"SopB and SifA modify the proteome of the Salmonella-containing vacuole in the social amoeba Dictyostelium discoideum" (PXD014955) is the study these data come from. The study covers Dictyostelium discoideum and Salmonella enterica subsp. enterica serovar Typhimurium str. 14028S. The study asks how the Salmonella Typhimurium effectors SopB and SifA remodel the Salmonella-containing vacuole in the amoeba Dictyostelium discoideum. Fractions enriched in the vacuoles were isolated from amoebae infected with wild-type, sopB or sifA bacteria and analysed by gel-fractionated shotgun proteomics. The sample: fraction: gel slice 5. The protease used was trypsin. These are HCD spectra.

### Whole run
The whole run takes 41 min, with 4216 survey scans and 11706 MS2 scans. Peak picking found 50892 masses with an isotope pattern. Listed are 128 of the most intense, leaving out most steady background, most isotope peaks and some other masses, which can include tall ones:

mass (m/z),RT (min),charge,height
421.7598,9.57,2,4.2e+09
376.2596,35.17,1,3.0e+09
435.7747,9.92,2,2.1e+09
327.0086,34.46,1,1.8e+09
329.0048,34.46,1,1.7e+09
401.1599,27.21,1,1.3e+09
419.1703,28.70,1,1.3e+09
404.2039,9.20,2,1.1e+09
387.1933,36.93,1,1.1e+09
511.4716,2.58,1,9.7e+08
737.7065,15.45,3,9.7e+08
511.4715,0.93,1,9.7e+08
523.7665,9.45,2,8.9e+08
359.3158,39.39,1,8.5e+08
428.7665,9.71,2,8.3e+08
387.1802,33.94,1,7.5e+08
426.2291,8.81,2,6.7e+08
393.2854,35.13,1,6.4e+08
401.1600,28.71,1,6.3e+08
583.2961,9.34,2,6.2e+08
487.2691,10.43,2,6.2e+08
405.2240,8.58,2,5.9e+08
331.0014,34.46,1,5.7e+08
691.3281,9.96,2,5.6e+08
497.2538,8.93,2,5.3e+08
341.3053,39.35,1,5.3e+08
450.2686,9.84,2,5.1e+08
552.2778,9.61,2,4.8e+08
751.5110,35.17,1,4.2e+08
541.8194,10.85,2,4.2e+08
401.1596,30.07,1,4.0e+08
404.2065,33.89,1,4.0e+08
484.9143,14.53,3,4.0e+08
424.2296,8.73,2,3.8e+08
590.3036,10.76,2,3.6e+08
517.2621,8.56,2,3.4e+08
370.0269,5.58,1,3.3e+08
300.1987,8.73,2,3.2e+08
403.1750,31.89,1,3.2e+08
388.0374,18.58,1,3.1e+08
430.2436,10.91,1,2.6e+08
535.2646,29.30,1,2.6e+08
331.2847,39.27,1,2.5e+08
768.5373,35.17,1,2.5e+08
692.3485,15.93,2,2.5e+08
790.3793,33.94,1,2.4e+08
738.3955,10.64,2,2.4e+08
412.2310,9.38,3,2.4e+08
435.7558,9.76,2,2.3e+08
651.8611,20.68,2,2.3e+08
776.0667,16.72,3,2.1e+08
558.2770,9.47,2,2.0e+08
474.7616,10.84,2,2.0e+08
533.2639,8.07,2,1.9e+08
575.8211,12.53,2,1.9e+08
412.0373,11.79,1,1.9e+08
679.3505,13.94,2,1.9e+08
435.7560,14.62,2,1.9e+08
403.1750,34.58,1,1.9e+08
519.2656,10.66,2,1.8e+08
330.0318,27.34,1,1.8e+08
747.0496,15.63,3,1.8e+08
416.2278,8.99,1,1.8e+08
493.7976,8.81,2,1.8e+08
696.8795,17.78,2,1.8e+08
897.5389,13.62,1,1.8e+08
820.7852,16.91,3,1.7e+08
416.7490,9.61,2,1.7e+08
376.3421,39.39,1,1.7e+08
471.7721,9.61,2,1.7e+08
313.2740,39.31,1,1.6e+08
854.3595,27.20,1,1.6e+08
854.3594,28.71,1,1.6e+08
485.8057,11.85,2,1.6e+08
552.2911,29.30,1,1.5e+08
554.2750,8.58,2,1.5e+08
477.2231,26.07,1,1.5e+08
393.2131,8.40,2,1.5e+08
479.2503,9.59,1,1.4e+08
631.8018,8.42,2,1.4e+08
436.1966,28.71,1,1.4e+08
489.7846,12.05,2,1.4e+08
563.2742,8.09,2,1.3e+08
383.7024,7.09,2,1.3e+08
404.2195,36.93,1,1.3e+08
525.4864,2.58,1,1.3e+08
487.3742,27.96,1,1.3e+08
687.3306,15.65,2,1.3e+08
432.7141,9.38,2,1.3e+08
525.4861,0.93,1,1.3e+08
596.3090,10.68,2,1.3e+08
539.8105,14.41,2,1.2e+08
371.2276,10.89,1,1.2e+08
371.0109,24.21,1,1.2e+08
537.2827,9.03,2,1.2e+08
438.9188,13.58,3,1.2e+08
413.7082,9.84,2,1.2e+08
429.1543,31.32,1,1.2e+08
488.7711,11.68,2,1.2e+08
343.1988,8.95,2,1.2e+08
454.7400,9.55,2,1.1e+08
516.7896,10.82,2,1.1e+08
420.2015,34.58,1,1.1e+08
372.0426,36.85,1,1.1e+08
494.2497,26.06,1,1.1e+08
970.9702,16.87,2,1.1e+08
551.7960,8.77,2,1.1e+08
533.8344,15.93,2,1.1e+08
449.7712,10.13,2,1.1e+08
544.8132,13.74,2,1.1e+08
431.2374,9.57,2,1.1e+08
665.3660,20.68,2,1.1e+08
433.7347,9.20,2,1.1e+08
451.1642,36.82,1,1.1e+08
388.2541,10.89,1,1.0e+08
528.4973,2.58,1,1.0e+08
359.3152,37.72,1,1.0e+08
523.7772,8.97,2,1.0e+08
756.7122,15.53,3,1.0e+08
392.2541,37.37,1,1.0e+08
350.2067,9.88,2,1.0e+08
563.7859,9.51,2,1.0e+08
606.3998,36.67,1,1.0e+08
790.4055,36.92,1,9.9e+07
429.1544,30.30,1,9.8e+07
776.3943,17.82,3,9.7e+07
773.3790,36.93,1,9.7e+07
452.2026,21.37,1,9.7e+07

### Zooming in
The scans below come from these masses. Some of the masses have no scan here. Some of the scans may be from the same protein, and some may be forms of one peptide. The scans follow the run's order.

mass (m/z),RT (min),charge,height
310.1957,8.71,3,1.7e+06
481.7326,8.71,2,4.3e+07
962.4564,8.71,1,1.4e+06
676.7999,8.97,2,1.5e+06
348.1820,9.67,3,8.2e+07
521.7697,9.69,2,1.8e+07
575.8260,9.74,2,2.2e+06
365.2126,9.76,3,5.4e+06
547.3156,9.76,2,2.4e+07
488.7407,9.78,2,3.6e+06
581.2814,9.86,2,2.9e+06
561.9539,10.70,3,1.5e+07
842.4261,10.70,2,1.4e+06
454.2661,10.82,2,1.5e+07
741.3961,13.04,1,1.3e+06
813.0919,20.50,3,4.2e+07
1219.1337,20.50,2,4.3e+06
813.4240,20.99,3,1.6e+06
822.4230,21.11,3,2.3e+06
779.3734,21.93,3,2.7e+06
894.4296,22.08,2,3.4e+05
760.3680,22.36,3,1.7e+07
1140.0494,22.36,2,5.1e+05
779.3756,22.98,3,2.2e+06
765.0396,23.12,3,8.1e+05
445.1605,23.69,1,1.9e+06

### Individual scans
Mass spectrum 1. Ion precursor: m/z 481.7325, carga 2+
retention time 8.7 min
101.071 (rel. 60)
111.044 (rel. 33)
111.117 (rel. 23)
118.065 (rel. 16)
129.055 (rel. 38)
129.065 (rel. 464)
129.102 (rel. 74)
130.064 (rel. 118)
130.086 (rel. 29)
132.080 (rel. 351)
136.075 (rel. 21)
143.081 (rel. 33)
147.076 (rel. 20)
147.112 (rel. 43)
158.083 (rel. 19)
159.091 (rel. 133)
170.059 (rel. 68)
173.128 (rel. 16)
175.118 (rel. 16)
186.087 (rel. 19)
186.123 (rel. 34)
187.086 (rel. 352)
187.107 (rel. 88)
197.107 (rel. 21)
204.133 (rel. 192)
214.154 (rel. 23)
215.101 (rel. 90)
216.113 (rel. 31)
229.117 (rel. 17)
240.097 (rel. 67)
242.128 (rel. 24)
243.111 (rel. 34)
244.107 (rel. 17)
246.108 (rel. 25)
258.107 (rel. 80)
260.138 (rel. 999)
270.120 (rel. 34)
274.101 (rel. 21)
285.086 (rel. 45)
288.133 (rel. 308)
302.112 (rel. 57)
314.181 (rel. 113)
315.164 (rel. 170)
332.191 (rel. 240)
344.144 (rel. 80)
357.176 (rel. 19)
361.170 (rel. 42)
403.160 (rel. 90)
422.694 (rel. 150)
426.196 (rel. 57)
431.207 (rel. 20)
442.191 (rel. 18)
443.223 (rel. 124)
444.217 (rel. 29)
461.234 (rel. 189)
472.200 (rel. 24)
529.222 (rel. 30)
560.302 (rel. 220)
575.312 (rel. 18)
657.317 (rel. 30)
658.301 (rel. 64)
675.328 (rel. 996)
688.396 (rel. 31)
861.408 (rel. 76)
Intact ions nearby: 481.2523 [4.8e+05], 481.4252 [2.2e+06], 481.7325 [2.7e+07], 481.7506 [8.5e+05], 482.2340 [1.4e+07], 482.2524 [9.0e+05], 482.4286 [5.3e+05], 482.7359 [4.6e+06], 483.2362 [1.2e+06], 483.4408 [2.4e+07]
Labelled peaks: y1 +K (147.11), y2 +G (204.13), y3 +Q (332.19), y4 +E (461.23), y5 +V (560.30), y6 +D (675.33), y7 +W (861.41), y7^2+ (431.21), b2 +TW (288.13), b3 +D (403.16), y1-H2O (129.10), y1-NH3 (130.09), y2-H2O (186.12), y2-NH3 (187.11), y3-H2O (314.18), y3-NH3 (315.16), y4-H2O (443.22), y6-H2O (657.32), y6-NH3 (658.30), y7-NH3^2+ (422.69), b2-H2O (270.12), a2 (260.14), internal QG (186.09), internal DV (215.10), internal VE (229.12), internal EQ-H2O (240.10), internal EQ (258.11), internal WD (302.11), internal DVE (344.14), internal VEQ (357.18), internal DVEQ (472.20), imm. Q (101.07), imm. W (159.09)
Best match: TWDVEQGK (99%)

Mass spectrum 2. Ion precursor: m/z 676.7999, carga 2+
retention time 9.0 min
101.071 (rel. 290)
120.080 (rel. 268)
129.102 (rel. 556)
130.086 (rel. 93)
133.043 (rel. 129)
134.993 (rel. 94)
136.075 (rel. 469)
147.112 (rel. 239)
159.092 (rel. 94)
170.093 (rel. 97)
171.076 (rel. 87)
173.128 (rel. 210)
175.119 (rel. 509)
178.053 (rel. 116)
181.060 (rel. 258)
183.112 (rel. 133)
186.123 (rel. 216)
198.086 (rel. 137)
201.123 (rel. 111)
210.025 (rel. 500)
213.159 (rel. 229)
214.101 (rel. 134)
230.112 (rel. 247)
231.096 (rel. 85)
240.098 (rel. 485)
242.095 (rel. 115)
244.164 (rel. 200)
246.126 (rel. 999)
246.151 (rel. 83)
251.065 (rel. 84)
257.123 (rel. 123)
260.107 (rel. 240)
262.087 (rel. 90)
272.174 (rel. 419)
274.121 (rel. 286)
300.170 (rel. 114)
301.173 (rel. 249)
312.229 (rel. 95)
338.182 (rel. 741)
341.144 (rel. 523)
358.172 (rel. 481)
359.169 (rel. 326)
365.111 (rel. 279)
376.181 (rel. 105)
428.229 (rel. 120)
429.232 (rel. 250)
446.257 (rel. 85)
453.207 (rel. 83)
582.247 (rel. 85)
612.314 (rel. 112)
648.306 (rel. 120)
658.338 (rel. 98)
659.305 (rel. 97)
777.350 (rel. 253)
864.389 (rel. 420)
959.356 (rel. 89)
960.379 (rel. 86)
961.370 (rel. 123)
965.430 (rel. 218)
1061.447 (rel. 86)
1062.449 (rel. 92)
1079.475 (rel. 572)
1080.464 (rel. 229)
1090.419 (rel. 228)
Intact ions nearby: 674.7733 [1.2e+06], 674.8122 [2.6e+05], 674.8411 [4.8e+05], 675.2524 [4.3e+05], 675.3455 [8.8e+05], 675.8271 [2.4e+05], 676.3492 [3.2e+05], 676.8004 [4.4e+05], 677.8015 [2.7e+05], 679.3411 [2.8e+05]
Labelled peaks: y1 +R (175.12), y5 (648.31), y6 +E (777.35), y7 +S (864.39), y8 +T (965.43), y9 +N (1079.48), b2 +C(cam)L (274.12), y9-H2O (1061.45), y9-NH3 (1062.45), b9-NH3 (1090.42), a1 (133.04), a2 (246.13)
Best match: C(cam)LNTSEC(cam)EIAR (99%)

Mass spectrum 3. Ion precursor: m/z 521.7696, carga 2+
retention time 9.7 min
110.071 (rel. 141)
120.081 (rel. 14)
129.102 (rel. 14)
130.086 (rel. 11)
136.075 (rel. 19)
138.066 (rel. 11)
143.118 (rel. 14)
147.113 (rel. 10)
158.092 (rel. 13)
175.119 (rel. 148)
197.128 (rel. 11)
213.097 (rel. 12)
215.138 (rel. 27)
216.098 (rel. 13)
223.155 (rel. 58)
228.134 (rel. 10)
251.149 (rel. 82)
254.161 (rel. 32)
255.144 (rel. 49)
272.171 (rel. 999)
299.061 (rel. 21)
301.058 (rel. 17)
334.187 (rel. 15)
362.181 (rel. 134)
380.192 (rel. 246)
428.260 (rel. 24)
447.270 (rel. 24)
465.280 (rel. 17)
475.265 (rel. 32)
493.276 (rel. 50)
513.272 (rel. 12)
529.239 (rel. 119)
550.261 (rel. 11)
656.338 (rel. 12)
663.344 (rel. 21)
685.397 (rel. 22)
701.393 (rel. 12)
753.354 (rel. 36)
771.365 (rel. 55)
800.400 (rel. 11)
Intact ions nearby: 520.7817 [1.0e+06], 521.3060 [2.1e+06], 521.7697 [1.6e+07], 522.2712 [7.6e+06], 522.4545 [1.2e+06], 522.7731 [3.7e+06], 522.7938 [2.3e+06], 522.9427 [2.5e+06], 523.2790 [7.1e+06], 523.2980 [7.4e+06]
Labelled peaks: y1 +R (175.12), y2 +P (272.17), y4 +YD (550.26), y5 +I (663.34), y6 +H (800.40), b3 +ELH (380.19), b4 +I (493.28), b5 +Y (656.34), b6 +D (771.37), y1-NH3 (158.09), y2-H2O (254.16), y2-NH3 (255.14), b3-H2O (362.18), b4-H2O (475.27), b6-H2O (753.35), a2 (215.14), a4 (465.28), internal LH-CO (223.16), internal LH (251.15), internal HIYD (529.24), imm. H (110.07), imm. Y (136.08)
Best match: ELHIYDPR (99%)

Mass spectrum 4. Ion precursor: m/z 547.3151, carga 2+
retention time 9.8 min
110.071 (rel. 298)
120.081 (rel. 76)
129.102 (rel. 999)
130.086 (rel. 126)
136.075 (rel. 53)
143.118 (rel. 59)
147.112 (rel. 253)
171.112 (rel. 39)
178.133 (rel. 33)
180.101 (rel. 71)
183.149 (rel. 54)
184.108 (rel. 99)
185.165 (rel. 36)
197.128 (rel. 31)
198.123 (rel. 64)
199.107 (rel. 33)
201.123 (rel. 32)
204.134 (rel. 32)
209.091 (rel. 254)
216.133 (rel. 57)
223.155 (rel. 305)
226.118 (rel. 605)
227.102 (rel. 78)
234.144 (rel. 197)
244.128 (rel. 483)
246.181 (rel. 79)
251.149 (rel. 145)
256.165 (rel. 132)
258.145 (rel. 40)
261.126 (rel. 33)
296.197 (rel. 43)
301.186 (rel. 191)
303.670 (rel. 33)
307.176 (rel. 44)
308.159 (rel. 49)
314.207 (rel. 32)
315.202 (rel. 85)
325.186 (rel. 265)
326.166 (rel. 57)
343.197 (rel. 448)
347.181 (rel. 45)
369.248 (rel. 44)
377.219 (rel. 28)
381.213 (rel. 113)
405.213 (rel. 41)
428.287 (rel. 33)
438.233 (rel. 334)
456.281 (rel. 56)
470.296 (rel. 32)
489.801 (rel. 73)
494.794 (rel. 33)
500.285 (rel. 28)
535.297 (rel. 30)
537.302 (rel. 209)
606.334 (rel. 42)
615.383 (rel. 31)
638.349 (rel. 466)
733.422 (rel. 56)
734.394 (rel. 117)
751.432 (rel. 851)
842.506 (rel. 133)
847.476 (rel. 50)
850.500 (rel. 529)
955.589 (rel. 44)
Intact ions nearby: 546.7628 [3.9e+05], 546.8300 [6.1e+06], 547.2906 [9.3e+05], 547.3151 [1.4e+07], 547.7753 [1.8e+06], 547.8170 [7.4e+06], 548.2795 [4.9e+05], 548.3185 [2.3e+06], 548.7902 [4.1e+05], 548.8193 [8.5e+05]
Labelled peaks: y1 +K (147.11), y2 +S (234.14), y3 +F (381.21), y4 +G (438.23), y5 +V (537.30), y6 +T (638.35), y7 +I (751.43), y8 +V (850.50), y9^2+ +K (489.80), b2 +DK (244.13), b3 +V (343.20), b4 +I (456.28), y1-H2O (129.10), y1-NH3 (130.09), y7-H2O (733.42), b2-H2O (226.12), b2-NH3 (227.10), b3-H2O (325.19), a2 (216.13), a3 (315.20), a4 (428.29), internal TV (201.12), internal TVG (258.15), internal VIT-H2O (296.20), internal VIT (314.21), internal TVGF (405.21), imm. F (120.08)
Best match: DKVITVGFSK (99%)
Probably mixed in: HINLGAQLVK (2+, m/z 546.83): y2 (246.18), b2 (251.15), b5 (535.30), b6 (606.33), y6 (615.38), b7 (734.39), y8 (842.51), b8 (847.48), y9 (955.59)

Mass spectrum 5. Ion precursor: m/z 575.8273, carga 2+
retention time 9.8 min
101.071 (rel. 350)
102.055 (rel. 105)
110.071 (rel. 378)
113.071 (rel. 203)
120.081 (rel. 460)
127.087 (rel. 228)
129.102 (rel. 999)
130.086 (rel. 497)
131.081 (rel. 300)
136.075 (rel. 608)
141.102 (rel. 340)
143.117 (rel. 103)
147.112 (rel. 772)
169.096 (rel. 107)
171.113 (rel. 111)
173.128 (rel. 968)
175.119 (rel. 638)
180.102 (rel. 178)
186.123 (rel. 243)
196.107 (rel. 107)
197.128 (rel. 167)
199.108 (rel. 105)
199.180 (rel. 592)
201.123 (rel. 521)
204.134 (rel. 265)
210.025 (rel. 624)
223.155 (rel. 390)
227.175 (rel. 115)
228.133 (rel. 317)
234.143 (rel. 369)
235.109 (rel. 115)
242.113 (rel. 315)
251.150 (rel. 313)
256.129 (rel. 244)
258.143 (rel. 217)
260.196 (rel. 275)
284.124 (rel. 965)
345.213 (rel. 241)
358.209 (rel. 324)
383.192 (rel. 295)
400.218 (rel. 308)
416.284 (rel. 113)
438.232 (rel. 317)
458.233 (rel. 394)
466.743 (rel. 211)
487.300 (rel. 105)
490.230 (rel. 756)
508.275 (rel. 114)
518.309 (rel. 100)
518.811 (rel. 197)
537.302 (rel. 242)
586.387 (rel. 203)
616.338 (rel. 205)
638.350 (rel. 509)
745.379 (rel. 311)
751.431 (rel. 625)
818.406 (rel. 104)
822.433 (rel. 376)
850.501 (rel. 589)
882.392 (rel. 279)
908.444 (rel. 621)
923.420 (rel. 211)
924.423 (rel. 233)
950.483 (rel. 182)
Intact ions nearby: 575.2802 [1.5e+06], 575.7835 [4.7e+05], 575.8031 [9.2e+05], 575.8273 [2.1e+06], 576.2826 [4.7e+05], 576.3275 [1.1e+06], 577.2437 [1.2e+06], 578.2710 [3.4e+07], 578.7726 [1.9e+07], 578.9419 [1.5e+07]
Compared with scan 4, this peptide measures about 57.02 Da heavier. The peaks in common include that scan's y1, y2, y4, y5, y6, y7 and y8. Moved by the same mass: scan 4's b3 to 400.22.
Labelled peaks: y1 +K (147.11), y2 +S (234.14), y4 +GF (438.23), y5 +V (537.30), y6 +T (638.35), y7 +I (751.43), y8 +V (850.50), b3 +(cam)-DKV (400.22), y1-H2O (129.10), y1-NH3 (130.09), b2-NH3 (284.12), b3-NH3 (383.19), internal TVG (258.14), imm. F (120.08)
Best match: (cam)-DKVITVGFSK (50%); alternatively DK(cam)VITVGFSK (15%); alternatively D(cam)KVITVGFSK (10%); alternatively another sequence or form (25%)
Positional isomers that this scan does not fully resolve.

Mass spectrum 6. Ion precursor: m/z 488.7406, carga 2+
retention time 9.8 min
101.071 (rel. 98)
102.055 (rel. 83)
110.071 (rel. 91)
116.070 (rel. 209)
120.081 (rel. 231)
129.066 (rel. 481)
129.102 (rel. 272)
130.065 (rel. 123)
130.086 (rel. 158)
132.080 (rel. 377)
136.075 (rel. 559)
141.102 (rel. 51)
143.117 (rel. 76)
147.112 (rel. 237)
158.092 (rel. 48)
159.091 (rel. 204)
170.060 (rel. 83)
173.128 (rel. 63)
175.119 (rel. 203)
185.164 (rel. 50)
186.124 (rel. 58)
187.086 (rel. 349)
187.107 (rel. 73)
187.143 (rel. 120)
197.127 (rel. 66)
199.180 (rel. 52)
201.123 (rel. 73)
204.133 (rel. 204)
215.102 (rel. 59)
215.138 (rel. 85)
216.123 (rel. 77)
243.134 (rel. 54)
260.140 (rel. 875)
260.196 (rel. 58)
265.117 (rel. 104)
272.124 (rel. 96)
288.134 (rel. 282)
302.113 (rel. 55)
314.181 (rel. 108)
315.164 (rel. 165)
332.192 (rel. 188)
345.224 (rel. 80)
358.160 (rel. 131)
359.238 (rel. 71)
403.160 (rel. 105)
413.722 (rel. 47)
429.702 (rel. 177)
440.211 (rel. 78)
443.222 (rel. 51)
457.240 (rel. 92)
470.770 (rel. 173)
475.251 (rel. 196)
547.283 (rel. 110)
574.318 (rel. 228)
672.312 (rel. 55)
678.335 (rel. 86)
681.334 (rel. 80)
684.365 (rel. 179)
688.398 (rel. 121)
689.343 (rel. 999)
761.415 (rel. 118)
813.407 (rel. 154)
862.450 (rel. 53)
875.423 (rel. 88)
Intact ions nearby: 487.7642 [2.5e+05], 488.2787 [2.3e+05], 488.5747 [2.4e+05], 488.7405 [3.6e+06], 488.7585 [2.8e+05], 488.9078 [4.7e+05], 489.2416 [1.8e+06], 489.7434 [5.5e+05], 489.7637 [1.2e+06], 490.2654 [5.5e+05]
Against scan 1, this peptide measures about 14.02 Da heavier. Shared peaks include that scan's b2, b3, y1, y2 and y3. Shifted by that mass: scan 1's y4 to 475.25, y5 to 574.32, y6 to 689.34, y7 to 875.42.
Labelled peaks: y1 +K (147.11), y2 +G (204.13), y3 +Q (332.19), y4 +E(me) (475.25), y5 +V (574.32), y6 +D (689.34), y7 +W (875.42), b2 +TW (288.13), b3 +D (403.16), y1-H2O (129.10), y1-NH3 (130.09), y2-H2O (186.12), y2-NH3 (187.11), y3-H2O (314.18), y3-NH3 (315.16), y4-H2O (457.24), y6-NH3 (672.31), y7-NH3^2+ (429.70), a2 (260.14), internal DV (215.10), internal VE(me)-CO (215.14), internal VE(me) (243.13), internal E(me)Q (272.12), internal WD (302.11), internal DVE(me) (358.16), imm. Q (101.07), imm. W (159.09)
Best match: TWDVE(me)QGK (90%)

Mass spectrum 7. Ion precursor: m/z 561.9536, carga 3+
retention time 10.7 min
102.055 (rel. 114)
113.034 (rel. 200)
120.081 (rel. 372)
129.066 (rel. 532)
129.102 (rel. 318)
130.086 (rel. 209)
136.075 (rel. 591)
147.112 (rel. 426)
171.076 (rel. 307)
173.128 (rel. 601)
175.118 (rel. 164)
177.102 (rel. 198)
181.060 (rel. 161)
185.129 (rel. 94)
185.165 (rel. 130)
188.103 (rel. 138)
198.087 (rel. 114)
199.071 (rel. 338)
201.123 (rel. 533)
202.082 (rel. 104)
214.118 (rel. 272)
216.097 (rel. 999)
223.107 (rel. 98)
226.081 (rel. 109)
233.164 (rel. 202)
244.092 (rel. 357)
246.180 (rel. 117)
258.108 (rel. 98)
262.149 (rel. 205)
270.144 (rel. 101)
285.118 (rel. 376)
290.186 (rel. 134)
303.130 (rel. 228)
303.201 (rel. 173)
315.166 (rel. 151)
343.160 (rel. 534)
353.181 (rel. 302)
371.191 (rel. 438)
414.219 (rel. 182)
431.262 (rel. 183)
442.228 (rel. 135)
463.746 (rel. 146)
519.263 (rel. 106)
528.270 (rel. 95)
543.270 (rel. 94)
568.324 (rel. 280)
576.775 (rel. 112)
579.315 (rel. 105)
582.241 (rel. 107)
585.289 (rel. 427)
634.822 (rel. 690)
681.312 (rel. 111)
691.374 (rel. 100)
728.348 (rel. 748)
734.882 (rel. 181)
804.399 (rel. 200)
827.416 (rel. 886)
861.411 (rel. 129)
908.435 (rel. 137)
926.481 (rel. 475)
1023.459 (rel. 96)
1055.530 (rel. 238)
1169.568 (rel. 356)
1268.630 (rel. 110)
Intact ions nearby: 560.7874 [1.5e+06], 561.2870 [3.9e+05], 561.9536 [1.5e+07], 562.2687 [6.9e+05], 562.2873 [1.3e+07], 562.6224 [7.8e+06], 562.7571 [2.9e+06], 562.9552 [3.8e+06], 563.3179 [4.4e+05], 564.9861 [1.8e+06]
Labelled peaks: y1 +K (147.11), y2 +V (246.18), y3 +G (303.20), y4 +Q (431.26), y5 +H (568.32), y6 +C(cam) (728.35), y7 +V (827.42), y8 +V (926.48), y8^2+ (463.75), y9 +E (1055.53), y9^2+ (528.27), y10 +N (1169.57), y10^2+ (585.29), y11 +V (1268.63), y11^2+ (634.82), y13^2+ +SI (734.88), b2 +TN (216.10), b3 +S (303.13), y1-H2O (129.10), y1-NH3 (130.09), y9-H2O^2+ (519.26), y10-NH3^2+ (576.78), b2-H2O (198.09), b2-NH3 (199.07), b3-H2O (285.12), a2 (188.10), internal SI-CO (173.13), internal SI (201.12), internal NS (202.08), internal VN (214.12), internal NE-H2O (226.08), internal NE (244.09), internal NSI (315.17), internal VNE (343.16), internal VNEV (442.23), imm. E (102.06)
Best match: TNSIVNEVVC(cam)HQGVK (99%)

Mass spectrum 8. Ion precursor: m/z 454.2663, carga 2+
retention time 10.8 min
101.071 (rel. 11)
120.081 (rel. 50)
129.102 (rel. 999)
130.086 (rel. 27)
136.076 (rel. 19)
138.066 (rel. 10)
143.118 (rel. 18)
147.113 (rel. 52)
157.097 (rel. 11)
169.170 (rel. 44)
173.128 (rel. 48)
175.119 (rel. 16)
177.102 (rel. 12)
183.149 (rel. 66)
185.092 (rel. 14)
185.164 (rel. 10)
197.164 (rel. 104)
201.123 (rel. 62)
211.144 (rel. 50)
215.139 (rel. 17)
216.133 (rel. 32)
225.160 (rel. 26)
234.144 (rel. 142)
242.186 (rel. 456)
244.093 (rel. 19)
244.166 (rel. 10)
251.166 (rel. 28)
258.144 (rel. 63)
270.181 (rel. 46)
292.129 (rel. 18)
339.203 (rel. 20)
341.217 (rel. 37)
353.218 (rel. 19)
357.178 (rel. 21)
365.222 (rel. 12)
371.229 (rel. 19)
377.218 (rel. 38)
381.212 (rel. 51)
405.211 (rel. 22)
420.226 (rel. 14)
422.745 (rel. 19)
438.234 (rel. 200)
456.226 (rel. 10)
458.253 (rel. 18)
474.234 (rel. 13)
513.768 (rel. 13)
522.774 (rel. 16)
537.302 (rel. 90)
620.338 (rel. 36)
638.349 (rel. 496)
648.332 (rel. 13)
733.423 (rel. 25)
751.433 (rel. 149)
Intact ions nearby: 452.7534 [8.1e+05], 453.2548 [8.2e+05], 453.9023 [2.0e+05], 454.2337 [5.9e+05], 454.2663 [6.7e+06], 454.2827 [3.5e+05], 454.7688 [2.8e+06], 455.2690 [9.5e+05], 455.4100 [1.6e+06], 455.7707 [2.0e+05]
Compared with scan 4, this peptide measures about 186.10 Da lighter. The peaks in common include scan 4's y1, y2, y3, y4, y5, y6 and y7. Shifted by that mass: that scan's b3 to 157.10 (b1 here), b4 to 270.18 (b2 here).
Labelled peaks: y1 +K (147.11), y2 +S (234.14), y3 +F (381.21), y4 +G (438.23), y5 +V (537.30), y6 +T (638.35), y7 +I (751.43), b1 +(cam)-V (157.10), b2 +I (270.18), b3 +T (371.23), y1-NH3 (130.09), y2-H2O (216.13), y4-H2O (420.23), y6-H2O (620.34), y7-H2O (733.42), b3-H2O (353.22), a1 (129.10), a2 (242.19), internal TV-CO (173.13), internal TV (201.12), internal IT (215.14), internal TVG (258.14), internal GFS (292.13), internal TVGF (405.21), imm. F (120.08)
Best match: (cam)-VITVGFSK (85%); alternatively another sequence or form (15%)

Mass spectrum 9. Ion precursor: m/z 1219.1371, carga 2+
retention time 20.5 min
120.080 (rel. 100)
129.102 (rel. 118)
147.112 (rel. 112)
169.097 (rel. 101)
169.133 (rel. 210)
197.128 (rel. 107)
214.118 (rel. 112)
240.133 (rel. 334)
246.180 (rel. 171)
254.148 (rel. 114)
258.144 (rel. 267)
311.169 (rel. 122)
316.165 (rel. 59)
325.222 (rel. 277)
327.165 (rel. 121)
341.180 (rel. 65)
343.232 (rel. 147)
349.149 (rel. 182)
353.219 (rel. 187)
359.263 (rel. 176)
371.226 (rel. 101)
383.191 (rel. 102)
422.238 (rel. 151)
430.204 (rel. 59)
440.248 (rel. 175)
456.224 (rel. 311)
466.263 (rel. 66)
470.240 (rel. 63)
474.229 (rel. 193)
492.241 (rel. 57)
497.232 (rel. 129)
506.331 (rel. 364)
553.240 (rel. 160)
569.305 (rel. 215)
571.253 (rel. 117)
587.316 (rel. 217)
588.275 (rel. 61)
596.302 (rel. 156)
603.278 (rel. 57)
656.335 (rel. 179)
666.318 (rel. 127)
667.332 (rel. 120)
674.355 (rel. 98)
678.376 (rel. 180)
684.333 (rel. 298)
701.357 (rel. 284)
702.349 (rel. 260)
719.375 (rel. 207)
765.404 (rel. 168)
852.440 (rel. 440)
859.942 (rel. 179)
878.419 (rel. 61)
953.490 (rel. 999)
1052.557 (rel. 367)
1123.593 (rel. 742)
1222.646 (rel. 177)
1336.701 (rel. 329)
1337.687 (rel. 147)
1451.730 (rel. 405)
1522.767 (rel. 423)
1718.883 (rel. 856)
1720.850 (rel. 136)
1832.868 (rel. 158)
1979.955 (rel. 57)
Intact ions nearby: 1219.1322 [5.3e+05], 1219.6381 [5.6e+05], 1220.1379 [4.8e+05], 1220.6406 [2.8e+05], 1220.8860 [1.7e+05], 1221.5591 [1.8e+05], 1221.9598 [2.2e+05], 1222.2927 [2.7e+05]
Labelled peaks: y1 +K (147.11), y2 +V (246.18), y3 +L (359.26), y4 +F (506.33), y6 +GD (678.38), y7 +S (765.40), y8 +S (852.44), y9 +T (953.49), y10 +V (1052.56), y11 +A (1123.59), y13 +NV (1336.70), y14 +D (1451.73), y15 +A (1522.77), y17 +PV (1718.88), y17^2+ (859.94), b3 +VGT (258.14), b4 +I (371.23), b7 +SFN (719.38), b3-H2O (240.13), b4-H2O (353.22), b5-H2O (440.25), b6-H2O (587.32), b7-H2O (701.36), a2 (129.10), a4 (343.23), internal PV-CO (169.13), internal PV (197.13), internal NV (214.12), internal NPV (311.17), internal SFN (349.15), internal PVAD (383.19), internal PVADN (497.23), internal PVADNV (596.30), imm. F (120.08)
Best match: VGTISFNPVADNVAVTSSGDFLVK (99%)

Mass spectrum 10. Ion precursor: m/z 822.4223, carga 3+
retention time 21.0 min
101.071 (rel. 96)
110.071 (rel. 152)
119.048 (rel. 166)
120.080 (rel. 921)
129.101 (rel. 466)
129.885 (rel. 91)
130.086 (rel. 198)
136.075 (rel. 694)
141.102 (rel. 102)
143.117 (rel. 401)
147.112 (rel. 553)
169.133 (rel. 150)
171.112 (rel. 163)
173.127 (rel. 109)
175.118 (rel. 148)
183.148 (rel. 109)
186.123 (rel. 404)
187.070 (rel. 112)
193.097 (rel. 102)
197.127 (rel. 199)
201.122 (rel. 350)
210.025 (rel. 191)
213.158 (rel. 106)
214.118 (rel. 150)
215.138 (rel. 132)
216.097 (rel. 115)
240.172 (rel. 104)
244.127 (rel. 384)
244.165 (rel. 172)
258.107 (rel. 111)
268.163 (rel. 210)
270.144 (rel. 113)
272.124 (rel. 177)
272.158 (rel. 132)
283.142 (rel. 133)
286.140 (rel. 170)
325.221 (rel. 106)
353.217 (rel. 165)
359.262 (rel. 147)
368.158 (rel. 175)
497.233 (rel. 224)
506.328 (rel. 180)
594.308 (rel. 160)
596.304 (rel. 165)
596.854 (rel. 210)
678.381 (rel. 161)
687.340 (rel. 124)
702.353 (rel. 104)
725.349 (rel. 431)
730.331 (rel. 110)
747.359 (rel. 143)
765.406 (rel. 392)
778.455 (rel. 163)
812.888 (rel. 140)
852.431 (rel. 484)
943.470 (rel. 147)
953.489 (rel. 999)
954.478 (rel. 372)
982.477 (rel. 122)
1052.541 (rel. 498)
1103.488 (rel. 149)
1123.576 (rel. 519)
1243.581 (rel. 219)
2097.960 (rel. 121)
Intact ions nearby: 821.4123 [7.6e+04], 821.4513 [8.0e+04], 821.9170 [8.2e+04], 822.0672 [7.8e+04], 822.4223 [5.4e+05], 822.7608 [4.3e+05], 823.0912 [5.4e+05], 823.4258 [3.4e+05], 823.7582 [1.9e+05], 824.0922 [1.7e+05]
Labelled peaks: y1 +K (147.11), y3 +LV (359.26), y4 +F (506.33), y6 +GD (678.38), y7 +S (765.41), y8 +S (852.43), y9 +T (953.49), y10 +V (1052.54), y11 +A (1123.58), b7 (747.36), b9 +PV (943.47), b12 +ADN (1243.58), y1-NH3 (130.09), b4-H2O (353.22), b7-NH3 (730.33), a2 (129.10), internal PVA (268.16), internal GTI (272.16), internal PVADN (497.23), imm. F (120.08)
Best match: VGTIS(fo)FNPVADNVAVTSSGDFLVK (15%); alternatively VGT(fo)ISFNPVADNVAVTSSGDFLVK (10%); alternatively (fo)-VGTISFNPVADNVAVTSSGDFLVK (5%); alternatively another sequence or form (70%)
Positional isomers that this scan does not fully resolve.

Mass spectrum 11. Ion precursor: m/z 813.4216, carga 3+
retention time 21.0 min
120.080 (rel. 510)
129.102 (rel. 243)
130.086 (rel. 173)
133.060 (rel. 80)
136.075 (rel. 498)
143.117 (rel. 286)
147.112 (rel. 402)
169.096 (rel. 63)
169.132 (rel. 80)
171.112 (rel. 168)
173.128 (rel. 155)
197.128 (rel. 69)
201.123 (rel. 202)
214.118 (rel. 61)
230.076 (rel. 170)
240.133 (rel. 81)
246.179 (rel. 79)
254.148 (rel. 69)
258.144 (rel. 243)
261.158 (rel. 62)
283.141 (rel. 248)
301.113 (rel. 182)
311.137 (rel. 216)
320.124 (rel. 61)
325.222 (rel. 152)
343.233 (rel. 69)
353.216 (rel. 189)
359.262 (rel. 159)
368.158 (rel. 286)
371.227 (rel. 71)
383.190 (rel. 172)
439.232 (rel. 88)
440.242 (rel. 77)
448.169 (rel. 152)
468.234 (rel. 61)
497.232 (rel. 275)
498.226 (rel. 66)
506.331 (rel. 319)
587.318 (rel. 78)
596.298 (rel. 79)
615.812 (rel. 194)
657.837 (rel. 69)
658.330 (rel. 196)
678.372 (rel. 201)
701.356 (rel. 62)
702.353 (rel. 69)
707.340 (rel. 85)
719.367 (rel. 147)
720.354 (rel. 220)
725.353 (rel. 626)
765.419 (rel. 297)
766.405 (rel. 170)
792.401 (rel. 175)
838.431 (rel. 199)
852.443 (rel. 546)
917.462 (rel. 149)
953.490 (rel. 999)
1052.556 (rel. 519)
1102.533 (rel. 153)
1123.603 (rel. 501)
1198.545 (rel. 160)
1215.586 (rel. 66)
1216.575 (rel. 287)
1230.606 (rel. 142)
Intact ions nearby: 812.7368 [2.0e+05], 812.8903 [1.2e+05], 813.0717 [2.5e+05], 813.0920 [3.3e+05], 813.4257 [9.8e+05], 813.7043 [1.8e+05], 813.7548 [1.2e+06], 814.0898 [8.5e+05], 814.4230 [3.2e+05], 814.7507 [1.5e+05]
Labelled peaks: y1 +K (147.11), y2 +V (246.18), y3 +L (359.26), y4 +F (506.33), y6 +GD (678.37), y7 +S (765.42), y8 +S (852.44), y9 +T (953.49), y10 +V (1052.56), y11 +A (1123.60), y18^2+ (917.46), b3 +VGT (258.14), b4 +I (371.23), b7 +SFN(deam) (720.35), b11 (1102.53), b12 +N (1216.58), y1-NH3 (130.09), b3-H2O (240.13), b4-H2O (353.22), b6-H2O (587.32), a2 (129.10), a4 (343.23), internal VA-CO (143.12), internal PV-CO (169.13), internal VA (171.11), internal IS-CO (173.13), internal PV (197.13), internal IS (201.12), internal NV (214.12), internal DN (230.08), internal FL (261.16), internal ADN (301.11), internal GDF (320.12), internal N(deam)PVA (383.19), internal PVADN (497.23), internal PVADNV (596.30), imm. F (120.08)
Best match: VGTISFN(deam)PVADNVAVTSSGDFLVK (40%); alternatively VGTISFNPVADN(deam)VAVTSSGDFLVK (35%); alternatively another sequence or form (25%)
Positional isomers that this scan does not fully resolve.

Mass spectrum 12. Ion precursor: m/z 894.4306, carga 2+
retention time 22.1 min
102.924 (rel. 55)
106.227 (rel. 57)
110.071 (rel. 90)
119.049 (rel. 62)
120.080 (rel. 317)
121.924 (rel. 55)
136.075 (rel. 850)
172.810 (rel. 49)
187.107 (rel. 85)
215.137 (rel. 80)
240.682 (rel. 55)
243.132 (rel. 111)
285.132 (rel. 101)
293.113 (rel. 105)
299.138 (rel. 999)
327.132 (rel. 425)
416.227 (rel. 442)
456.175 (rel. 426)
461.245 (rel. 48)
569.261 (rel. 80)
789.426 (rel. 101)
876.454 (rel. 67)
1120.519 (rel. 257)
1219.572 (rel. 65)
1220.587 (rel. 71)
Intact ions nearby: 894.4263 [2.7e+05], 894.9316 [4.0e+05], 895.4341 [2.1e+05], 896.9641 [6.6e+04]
Labelled peaks: y3 +HFL (416.23), y6 +PYI (789.43), y7 +S (876.45), y9 +DE (1120.52), b2 +YY (327.13), b3 +E (456.18), b4 +L (569.26), a2 (299.14), internal EL-CO (215.14), internal EL (243.13), internal HF (285.13), internal YE (293.11), imm. H (110.07), imm. F (120.08), imm. Y (136.08)
Best match: YYELVDESPYIHFL (99%)

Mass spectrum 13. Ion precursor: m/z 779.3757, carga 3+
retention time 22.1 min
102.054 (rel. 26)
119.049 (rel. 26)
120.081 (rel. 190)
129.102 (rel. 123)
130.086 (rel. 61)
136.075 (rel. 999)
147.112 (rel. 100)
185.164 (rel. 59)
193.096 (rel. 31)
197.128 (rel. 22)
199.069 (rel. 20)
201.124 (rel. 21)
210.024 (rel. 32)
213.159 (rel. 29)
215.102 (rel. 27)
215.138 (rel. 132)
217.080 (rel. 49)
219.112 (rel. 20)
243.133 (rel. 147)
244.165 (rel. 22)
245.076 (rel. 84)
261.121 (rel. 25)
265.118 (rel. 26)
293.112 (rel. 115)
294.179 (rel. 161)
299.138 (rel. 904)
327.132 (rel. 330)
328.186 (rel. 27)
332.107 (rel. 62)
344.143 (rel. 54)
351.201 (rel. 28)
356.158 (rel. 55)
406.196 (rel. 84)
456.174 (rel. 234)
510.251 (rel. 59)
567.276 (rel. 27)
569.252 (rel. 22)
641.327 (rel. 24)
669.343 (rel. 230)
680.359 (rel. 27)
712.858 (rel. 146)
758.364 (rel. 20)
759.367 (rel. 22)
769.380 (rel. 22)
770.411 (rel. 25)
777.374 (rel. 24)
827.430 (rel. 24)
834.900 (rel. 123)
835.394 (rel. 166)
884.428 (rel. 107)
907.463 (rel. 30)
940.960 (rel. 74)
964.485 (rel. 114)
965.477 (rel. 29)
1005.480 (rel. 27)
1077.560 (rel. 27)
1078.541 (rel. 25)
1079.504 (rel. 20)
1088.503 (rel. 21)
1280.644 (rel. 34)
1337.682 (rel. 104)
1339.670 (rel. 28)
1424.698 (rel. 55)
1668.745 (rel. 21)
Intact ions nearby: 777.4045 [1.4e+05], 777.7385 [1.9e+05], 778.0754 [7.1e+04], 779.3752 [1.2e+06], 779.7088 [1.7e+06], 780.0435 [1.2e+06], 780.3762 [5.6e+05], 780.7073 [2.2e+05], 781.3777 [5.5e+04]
Compared with scan 12, the neutral mass is about 548.26 Da heavier. Recurring here: scan 12's b2, b3 and b4. Moved by the same mass: scan 12's y3 to 964.49 (y7 here), y6 to 1337.68 (y10 here), y7 to 1424.70 (y11 here).
Labelled peaks: y1 +K (147.11), y2 +F (294.18), y4 +SE(cam) (567.28), y5 +L (680.36), y6 +F (827.43), y7 +H (964.49), y8 +I (1077.56), y10 +PY (1337.68), y10^2+ (669.34), y11 +S (1424.70), y11^2+ (712.86), y12^2+ +E (777.37), y13^2+ +D (834.90), y14^2+ +V (884.43), y15^2+ +L (940.96), y16^2+ +E (1005.48), b2 +YY (327.13), b3 +E (456.17), b4 +L (569.25), y1-H2O (129.10), y1-NH3 (130.09), a2 (299.14), internal LV-CO (185.16), internal ES-H2O (199.07), internal LS (201.12), internal LV (213.16), internal VD (215.10), internal EL-CO (215.14), internal ES (217.08), internal EL (243.13), internal DE (245.08), internal PY (261.12), internal YE-CO (265.12), internal YE (293.11), internal LVD (328.19), internal DES (332.11), internal VDE (344.14), internal YEL (406.20), imm. E (102.05), imm. F (120.08), imm. Y (136.08), y13^2+ M+1 (835.39)
Best match: YYELVDESPYIHFLSE(cam)FK (60%); alternatively YYELVDESPYIH(cam)FLSEFK (5%); alternatively another sequence or form (35%)
Positional isomers that this scan does not fully resolve.

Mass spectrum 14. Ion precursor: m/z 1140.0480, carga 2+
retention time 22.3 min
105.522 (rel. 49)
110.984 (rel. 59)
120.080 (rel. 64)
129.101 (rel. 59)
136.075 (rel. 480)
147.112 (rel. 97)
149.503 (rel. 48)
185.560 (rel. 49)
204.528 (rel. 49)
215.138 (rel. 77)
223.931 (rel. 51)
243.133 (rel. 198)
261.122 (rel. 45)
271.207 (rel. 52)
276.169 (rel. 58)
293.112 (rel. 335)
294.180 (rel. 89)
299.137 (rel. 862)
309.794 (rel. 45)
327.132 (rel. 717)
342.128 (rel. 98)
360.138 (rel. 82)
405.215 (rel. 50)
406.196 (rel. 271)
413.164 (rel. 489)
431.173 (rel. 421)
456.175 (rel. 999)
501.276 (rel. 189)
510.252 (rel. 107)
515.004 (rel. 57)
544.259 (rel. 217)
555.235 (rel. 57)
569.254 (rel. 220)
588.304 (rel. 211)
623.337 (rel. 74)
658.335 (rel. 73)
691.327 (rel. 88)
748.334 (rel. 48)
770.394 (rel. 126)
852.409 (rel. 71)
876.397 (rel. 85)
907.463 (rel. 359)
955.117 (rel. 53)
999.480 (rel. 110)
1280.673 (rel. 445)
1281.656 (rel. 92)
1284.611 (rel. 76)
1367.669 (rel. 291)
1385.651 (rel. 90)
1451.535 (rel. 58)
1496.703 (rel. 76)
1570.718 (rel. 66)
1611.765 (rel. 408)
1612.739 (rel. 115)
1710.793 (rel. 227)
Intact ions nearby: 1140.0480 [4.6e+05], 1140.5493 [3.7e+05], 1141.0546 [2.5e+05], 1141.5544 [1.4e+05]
Against scan 12, this peptide measures about 491.23 Da heavier. Shared peaks include scan 12's b2, b3 and b4. Shifted by that mass: scan 12's y3 to 907.46 (y7 here), y6 to 1280.67 (y10 here), y9 to 1611.77 (y13 here).
Labelled peaks: y1 +K (147.11), y2 +F (294.18), y4 +SE (510.25), y5 +L (623.34), y7 +HF (907.46), y10 +PYI (1280.67), y13 +DES (1611.77), b2 +YY (327.13), b3 +E (456.18), b4 +L (569.25), y1-H2O (129.10), y2-H2O (276.17), y3-H2O (405.22), y3-NH3 (406.20), a2 (299.14), internal EL-CO (215.14), internal EL (243.13), internal PY (261.12), internal YE (293.11), internal VDES (431.17), internal PYIHF (658.34), imm. F (120.08), imm. Y (136.08)
Best match: YYELVDESPYIHFLSEFK (99%)

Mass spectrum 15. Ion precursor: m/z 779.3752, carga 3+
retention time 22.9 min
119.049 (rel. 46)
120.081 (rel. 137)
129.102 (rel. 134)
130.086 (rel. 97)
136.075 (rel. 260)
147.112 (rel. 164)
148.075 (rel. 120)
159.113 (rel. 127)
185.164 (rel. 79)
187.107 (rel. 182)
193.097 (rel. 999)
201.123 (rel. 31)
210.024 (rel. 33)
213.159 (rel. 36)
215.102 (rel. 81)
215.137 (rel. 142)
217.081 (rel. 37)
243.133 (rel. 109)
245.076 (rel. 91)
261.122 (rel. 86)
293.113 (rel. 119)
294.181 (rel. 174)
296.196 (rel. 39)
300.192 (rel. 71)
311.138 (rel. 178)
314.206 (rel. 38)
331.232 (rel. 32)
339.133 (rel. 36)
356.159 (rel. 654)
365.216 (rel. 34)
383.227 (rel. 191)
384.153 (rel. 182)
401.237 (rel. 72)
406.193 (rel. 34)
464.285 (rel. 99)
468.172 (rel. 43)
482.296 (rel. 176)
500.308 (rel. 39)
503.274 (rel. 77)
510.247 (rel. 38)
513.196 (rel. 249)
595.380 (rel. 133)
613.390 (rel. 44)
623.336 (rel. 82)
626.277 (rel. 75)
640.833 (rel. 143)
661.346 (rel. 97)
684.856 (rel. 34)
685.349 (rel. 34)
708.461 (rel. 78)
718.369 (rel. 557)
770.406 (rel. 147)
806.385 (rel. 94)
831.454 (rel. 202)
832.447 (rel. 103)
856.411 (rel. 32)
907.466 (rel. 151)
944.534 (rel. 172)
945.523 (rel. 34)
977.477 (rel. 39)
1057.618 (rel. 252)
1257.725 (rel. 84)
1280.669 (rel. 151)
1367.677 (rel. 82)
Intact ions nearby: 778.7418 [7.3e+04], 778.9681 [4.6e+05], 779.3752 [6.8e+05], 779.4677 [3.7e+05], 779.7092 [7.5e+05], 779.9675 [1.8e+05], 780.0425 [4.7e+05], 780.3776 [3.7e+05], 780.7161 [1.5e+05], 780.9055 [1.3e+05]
Against scan 14, this peptide measures about 57.02 Da heavier. Recurring here: that scan's y1, y2, y4, y5, y7 and y10. Shifted by that mass: that scan's b2 to 384.15, b3 to 513.20, b4 to 626.28.
Labelled peaks: y1 +K (147.11), y2 +F (294.18), y4 +SE (510.25), y5 +L (623.34), y6 +F (770.41), y7 +H (907.47), y10 +PYI (1280.67), y10^2+ (640.83), y11 +S (1367.68), y13^2+ +DE (806.39), b2 +(cam)-YY (384.15), b3 +E (513.20), b4 +L (626.28), y1-H2O (129.10), y1-NH3 (130.09), y3-NH3 (406.19), a1 (193.10), a2 (356.16), internal LV-CO (185.16), internal VD-CO (187.11), internal LS (201.12), internal LV (213.16), internal VD (215.10), internal EL-CO (215.14), internal ES (217.08), internal EL (243.13), internal DE (245.08), internal PY (261.12), internal YE (293.11), imm. F (120.08), imm. Y (136.08)
Best match: (cam)-YYELVDESPYIHFLSEFK (75%); alternatively another sequence or form (25%)

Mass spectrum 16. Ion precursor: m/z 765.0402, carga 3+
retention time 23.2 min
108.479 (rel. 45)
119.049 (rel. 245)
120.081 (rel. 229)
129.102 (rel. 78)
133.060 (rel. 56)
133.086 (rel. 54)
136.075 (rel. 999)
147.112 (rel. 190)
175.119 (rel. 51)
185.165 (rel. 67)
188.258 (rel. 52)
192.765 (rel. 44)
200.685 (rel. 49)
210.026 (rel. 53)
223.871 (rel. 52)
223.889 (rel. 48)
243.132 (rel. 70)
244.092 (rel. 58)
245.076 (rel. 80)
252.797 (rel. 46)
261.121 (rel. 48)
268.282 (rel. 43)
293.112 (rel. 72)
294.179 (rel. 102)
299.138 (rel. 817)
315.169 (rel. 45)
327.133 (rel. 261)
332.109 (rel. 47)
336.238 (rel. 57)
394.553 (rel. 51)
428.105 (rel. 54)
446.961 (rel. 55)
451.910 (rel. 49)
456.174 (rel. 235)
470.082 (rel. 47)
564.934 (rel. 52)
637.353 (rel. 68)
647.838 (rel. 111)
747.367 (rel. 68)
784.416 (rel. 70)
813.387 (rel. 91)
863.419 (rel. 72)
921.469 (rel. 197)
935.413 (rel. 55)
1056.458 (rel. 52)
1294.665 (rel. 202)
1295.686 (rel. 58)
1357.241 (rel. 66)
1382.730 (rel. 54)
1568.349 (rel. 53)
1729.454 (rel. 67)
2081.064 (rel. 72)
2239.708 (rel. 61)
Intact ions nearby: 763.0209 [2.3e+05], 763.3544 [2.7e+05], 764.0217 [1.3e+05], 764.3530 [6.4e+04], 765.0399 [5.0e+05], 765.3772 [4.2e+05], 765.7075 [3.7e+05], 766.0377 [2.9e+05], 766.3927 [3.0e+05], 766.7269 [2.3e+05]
Against scan 14, the neutral mass is about 14.02 Da heavier. Shared peaks include scan 14's b2, b3, y1 and y2. Shifted by that mass: scan 14's y5 to 637.35, y7 to 921.47, y10 to 1294.67.
Labelled peaks: y1 +K (147.11), y2 +F (294.18), y5 +LSE(me) (637.35), y6 +F (784.42), y7 +H (921.47), y10 +PYI (1294.67), y10^2+ (647.84), y13^2+ +DES (813.39), b2 +YY (327.13), b3 +E (456.17), y1-H2O (129.10), y12-NH3^2+ (747.37), a2 (299.14), internal EL (243.13), internal DE (245.08), internal PY (261.12), internal YE (293.11), imm. F (120.08), imm. Y (136.08)
Best match: YYELVDESPYIHFLSE(me)FK (85%); alternatively another sequence or form (15%)

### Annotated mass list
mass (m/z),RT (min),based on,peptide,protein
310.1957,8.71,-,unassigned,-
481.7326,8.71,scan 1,TWDVEQGK,corA
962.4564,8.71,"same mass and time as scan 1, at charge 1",TWDVEQGK,corA
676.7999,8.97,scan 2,C(cam)LNTSEC(cam)EIAR,corA
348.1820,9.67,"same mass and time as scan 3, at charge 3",ELHIYDPR,corA
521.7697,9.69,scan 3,ELHIYDPR,corA
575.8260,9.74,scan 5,(cam)-DKVITVGFSK (uncertain),"corA, if the peptide is right"
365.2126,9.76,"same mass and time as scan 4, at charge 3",DKVITVGFSK,corA
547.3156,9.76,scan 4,DKVITVGFSK,corA
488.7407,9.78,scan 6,TWDVE(me)QGK,corA
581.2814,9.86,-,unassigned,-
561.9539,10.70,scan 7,TNSIVNEVVC(cam)HQGVK,corA
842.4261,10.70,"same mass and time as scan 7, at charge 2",TNSIVNEVVC(cam)HQGVK,corA
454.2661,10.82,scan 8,(cam)-VITVGFSK,corA
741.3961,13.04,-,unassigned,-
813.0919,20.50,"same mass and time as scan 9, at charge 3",VGTISFNPVADNVAVTSSGDFLVK,corA
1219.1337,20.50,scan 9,VGTISFNPVADNVAVTSSGDFLVK,corA
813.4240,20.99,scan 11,VGTISFN(deam)PVADNVAVTSSGDFLVK (only a guess),"corA, if the peptide is right"
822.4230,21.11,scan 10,VGTIS(fo)FNPVADNVAVTSSGDFLVK (only a guess),"corA, if the peptide is right"
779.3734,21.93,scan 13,YYELVDESPYIHFLSE(cam)FK (uncertain),"corA, if the peptide is right"
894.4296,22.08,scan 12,YYELVDESPYIHFL,corA
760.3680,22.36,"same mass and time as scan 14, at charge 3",YYELVDESPYIHFLSEFK,corA
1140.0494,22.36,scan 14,YYELVDESPYIHFLSEFK,corA
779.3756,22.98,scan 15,(cam)-YYELVDESPYIHFLSEFK (uncertain),"corA, if the peptide is right"
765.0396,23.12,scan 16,YYELVDESPYIHFLSE(me)FK,corA
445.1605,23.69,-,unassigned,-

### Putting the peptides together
- Scans 1, 2, 3, 4, 6, 7, 8, 9, 12, 14 and 16: 9 peptides of Coronin-A (corA, P27133). These scans cover residues 132-163, 203-217, 226-235, 240-247, 288-305 and 320-330 of its 445 residues. Scans 5, 10, 11, 13 and 15 may belong here too.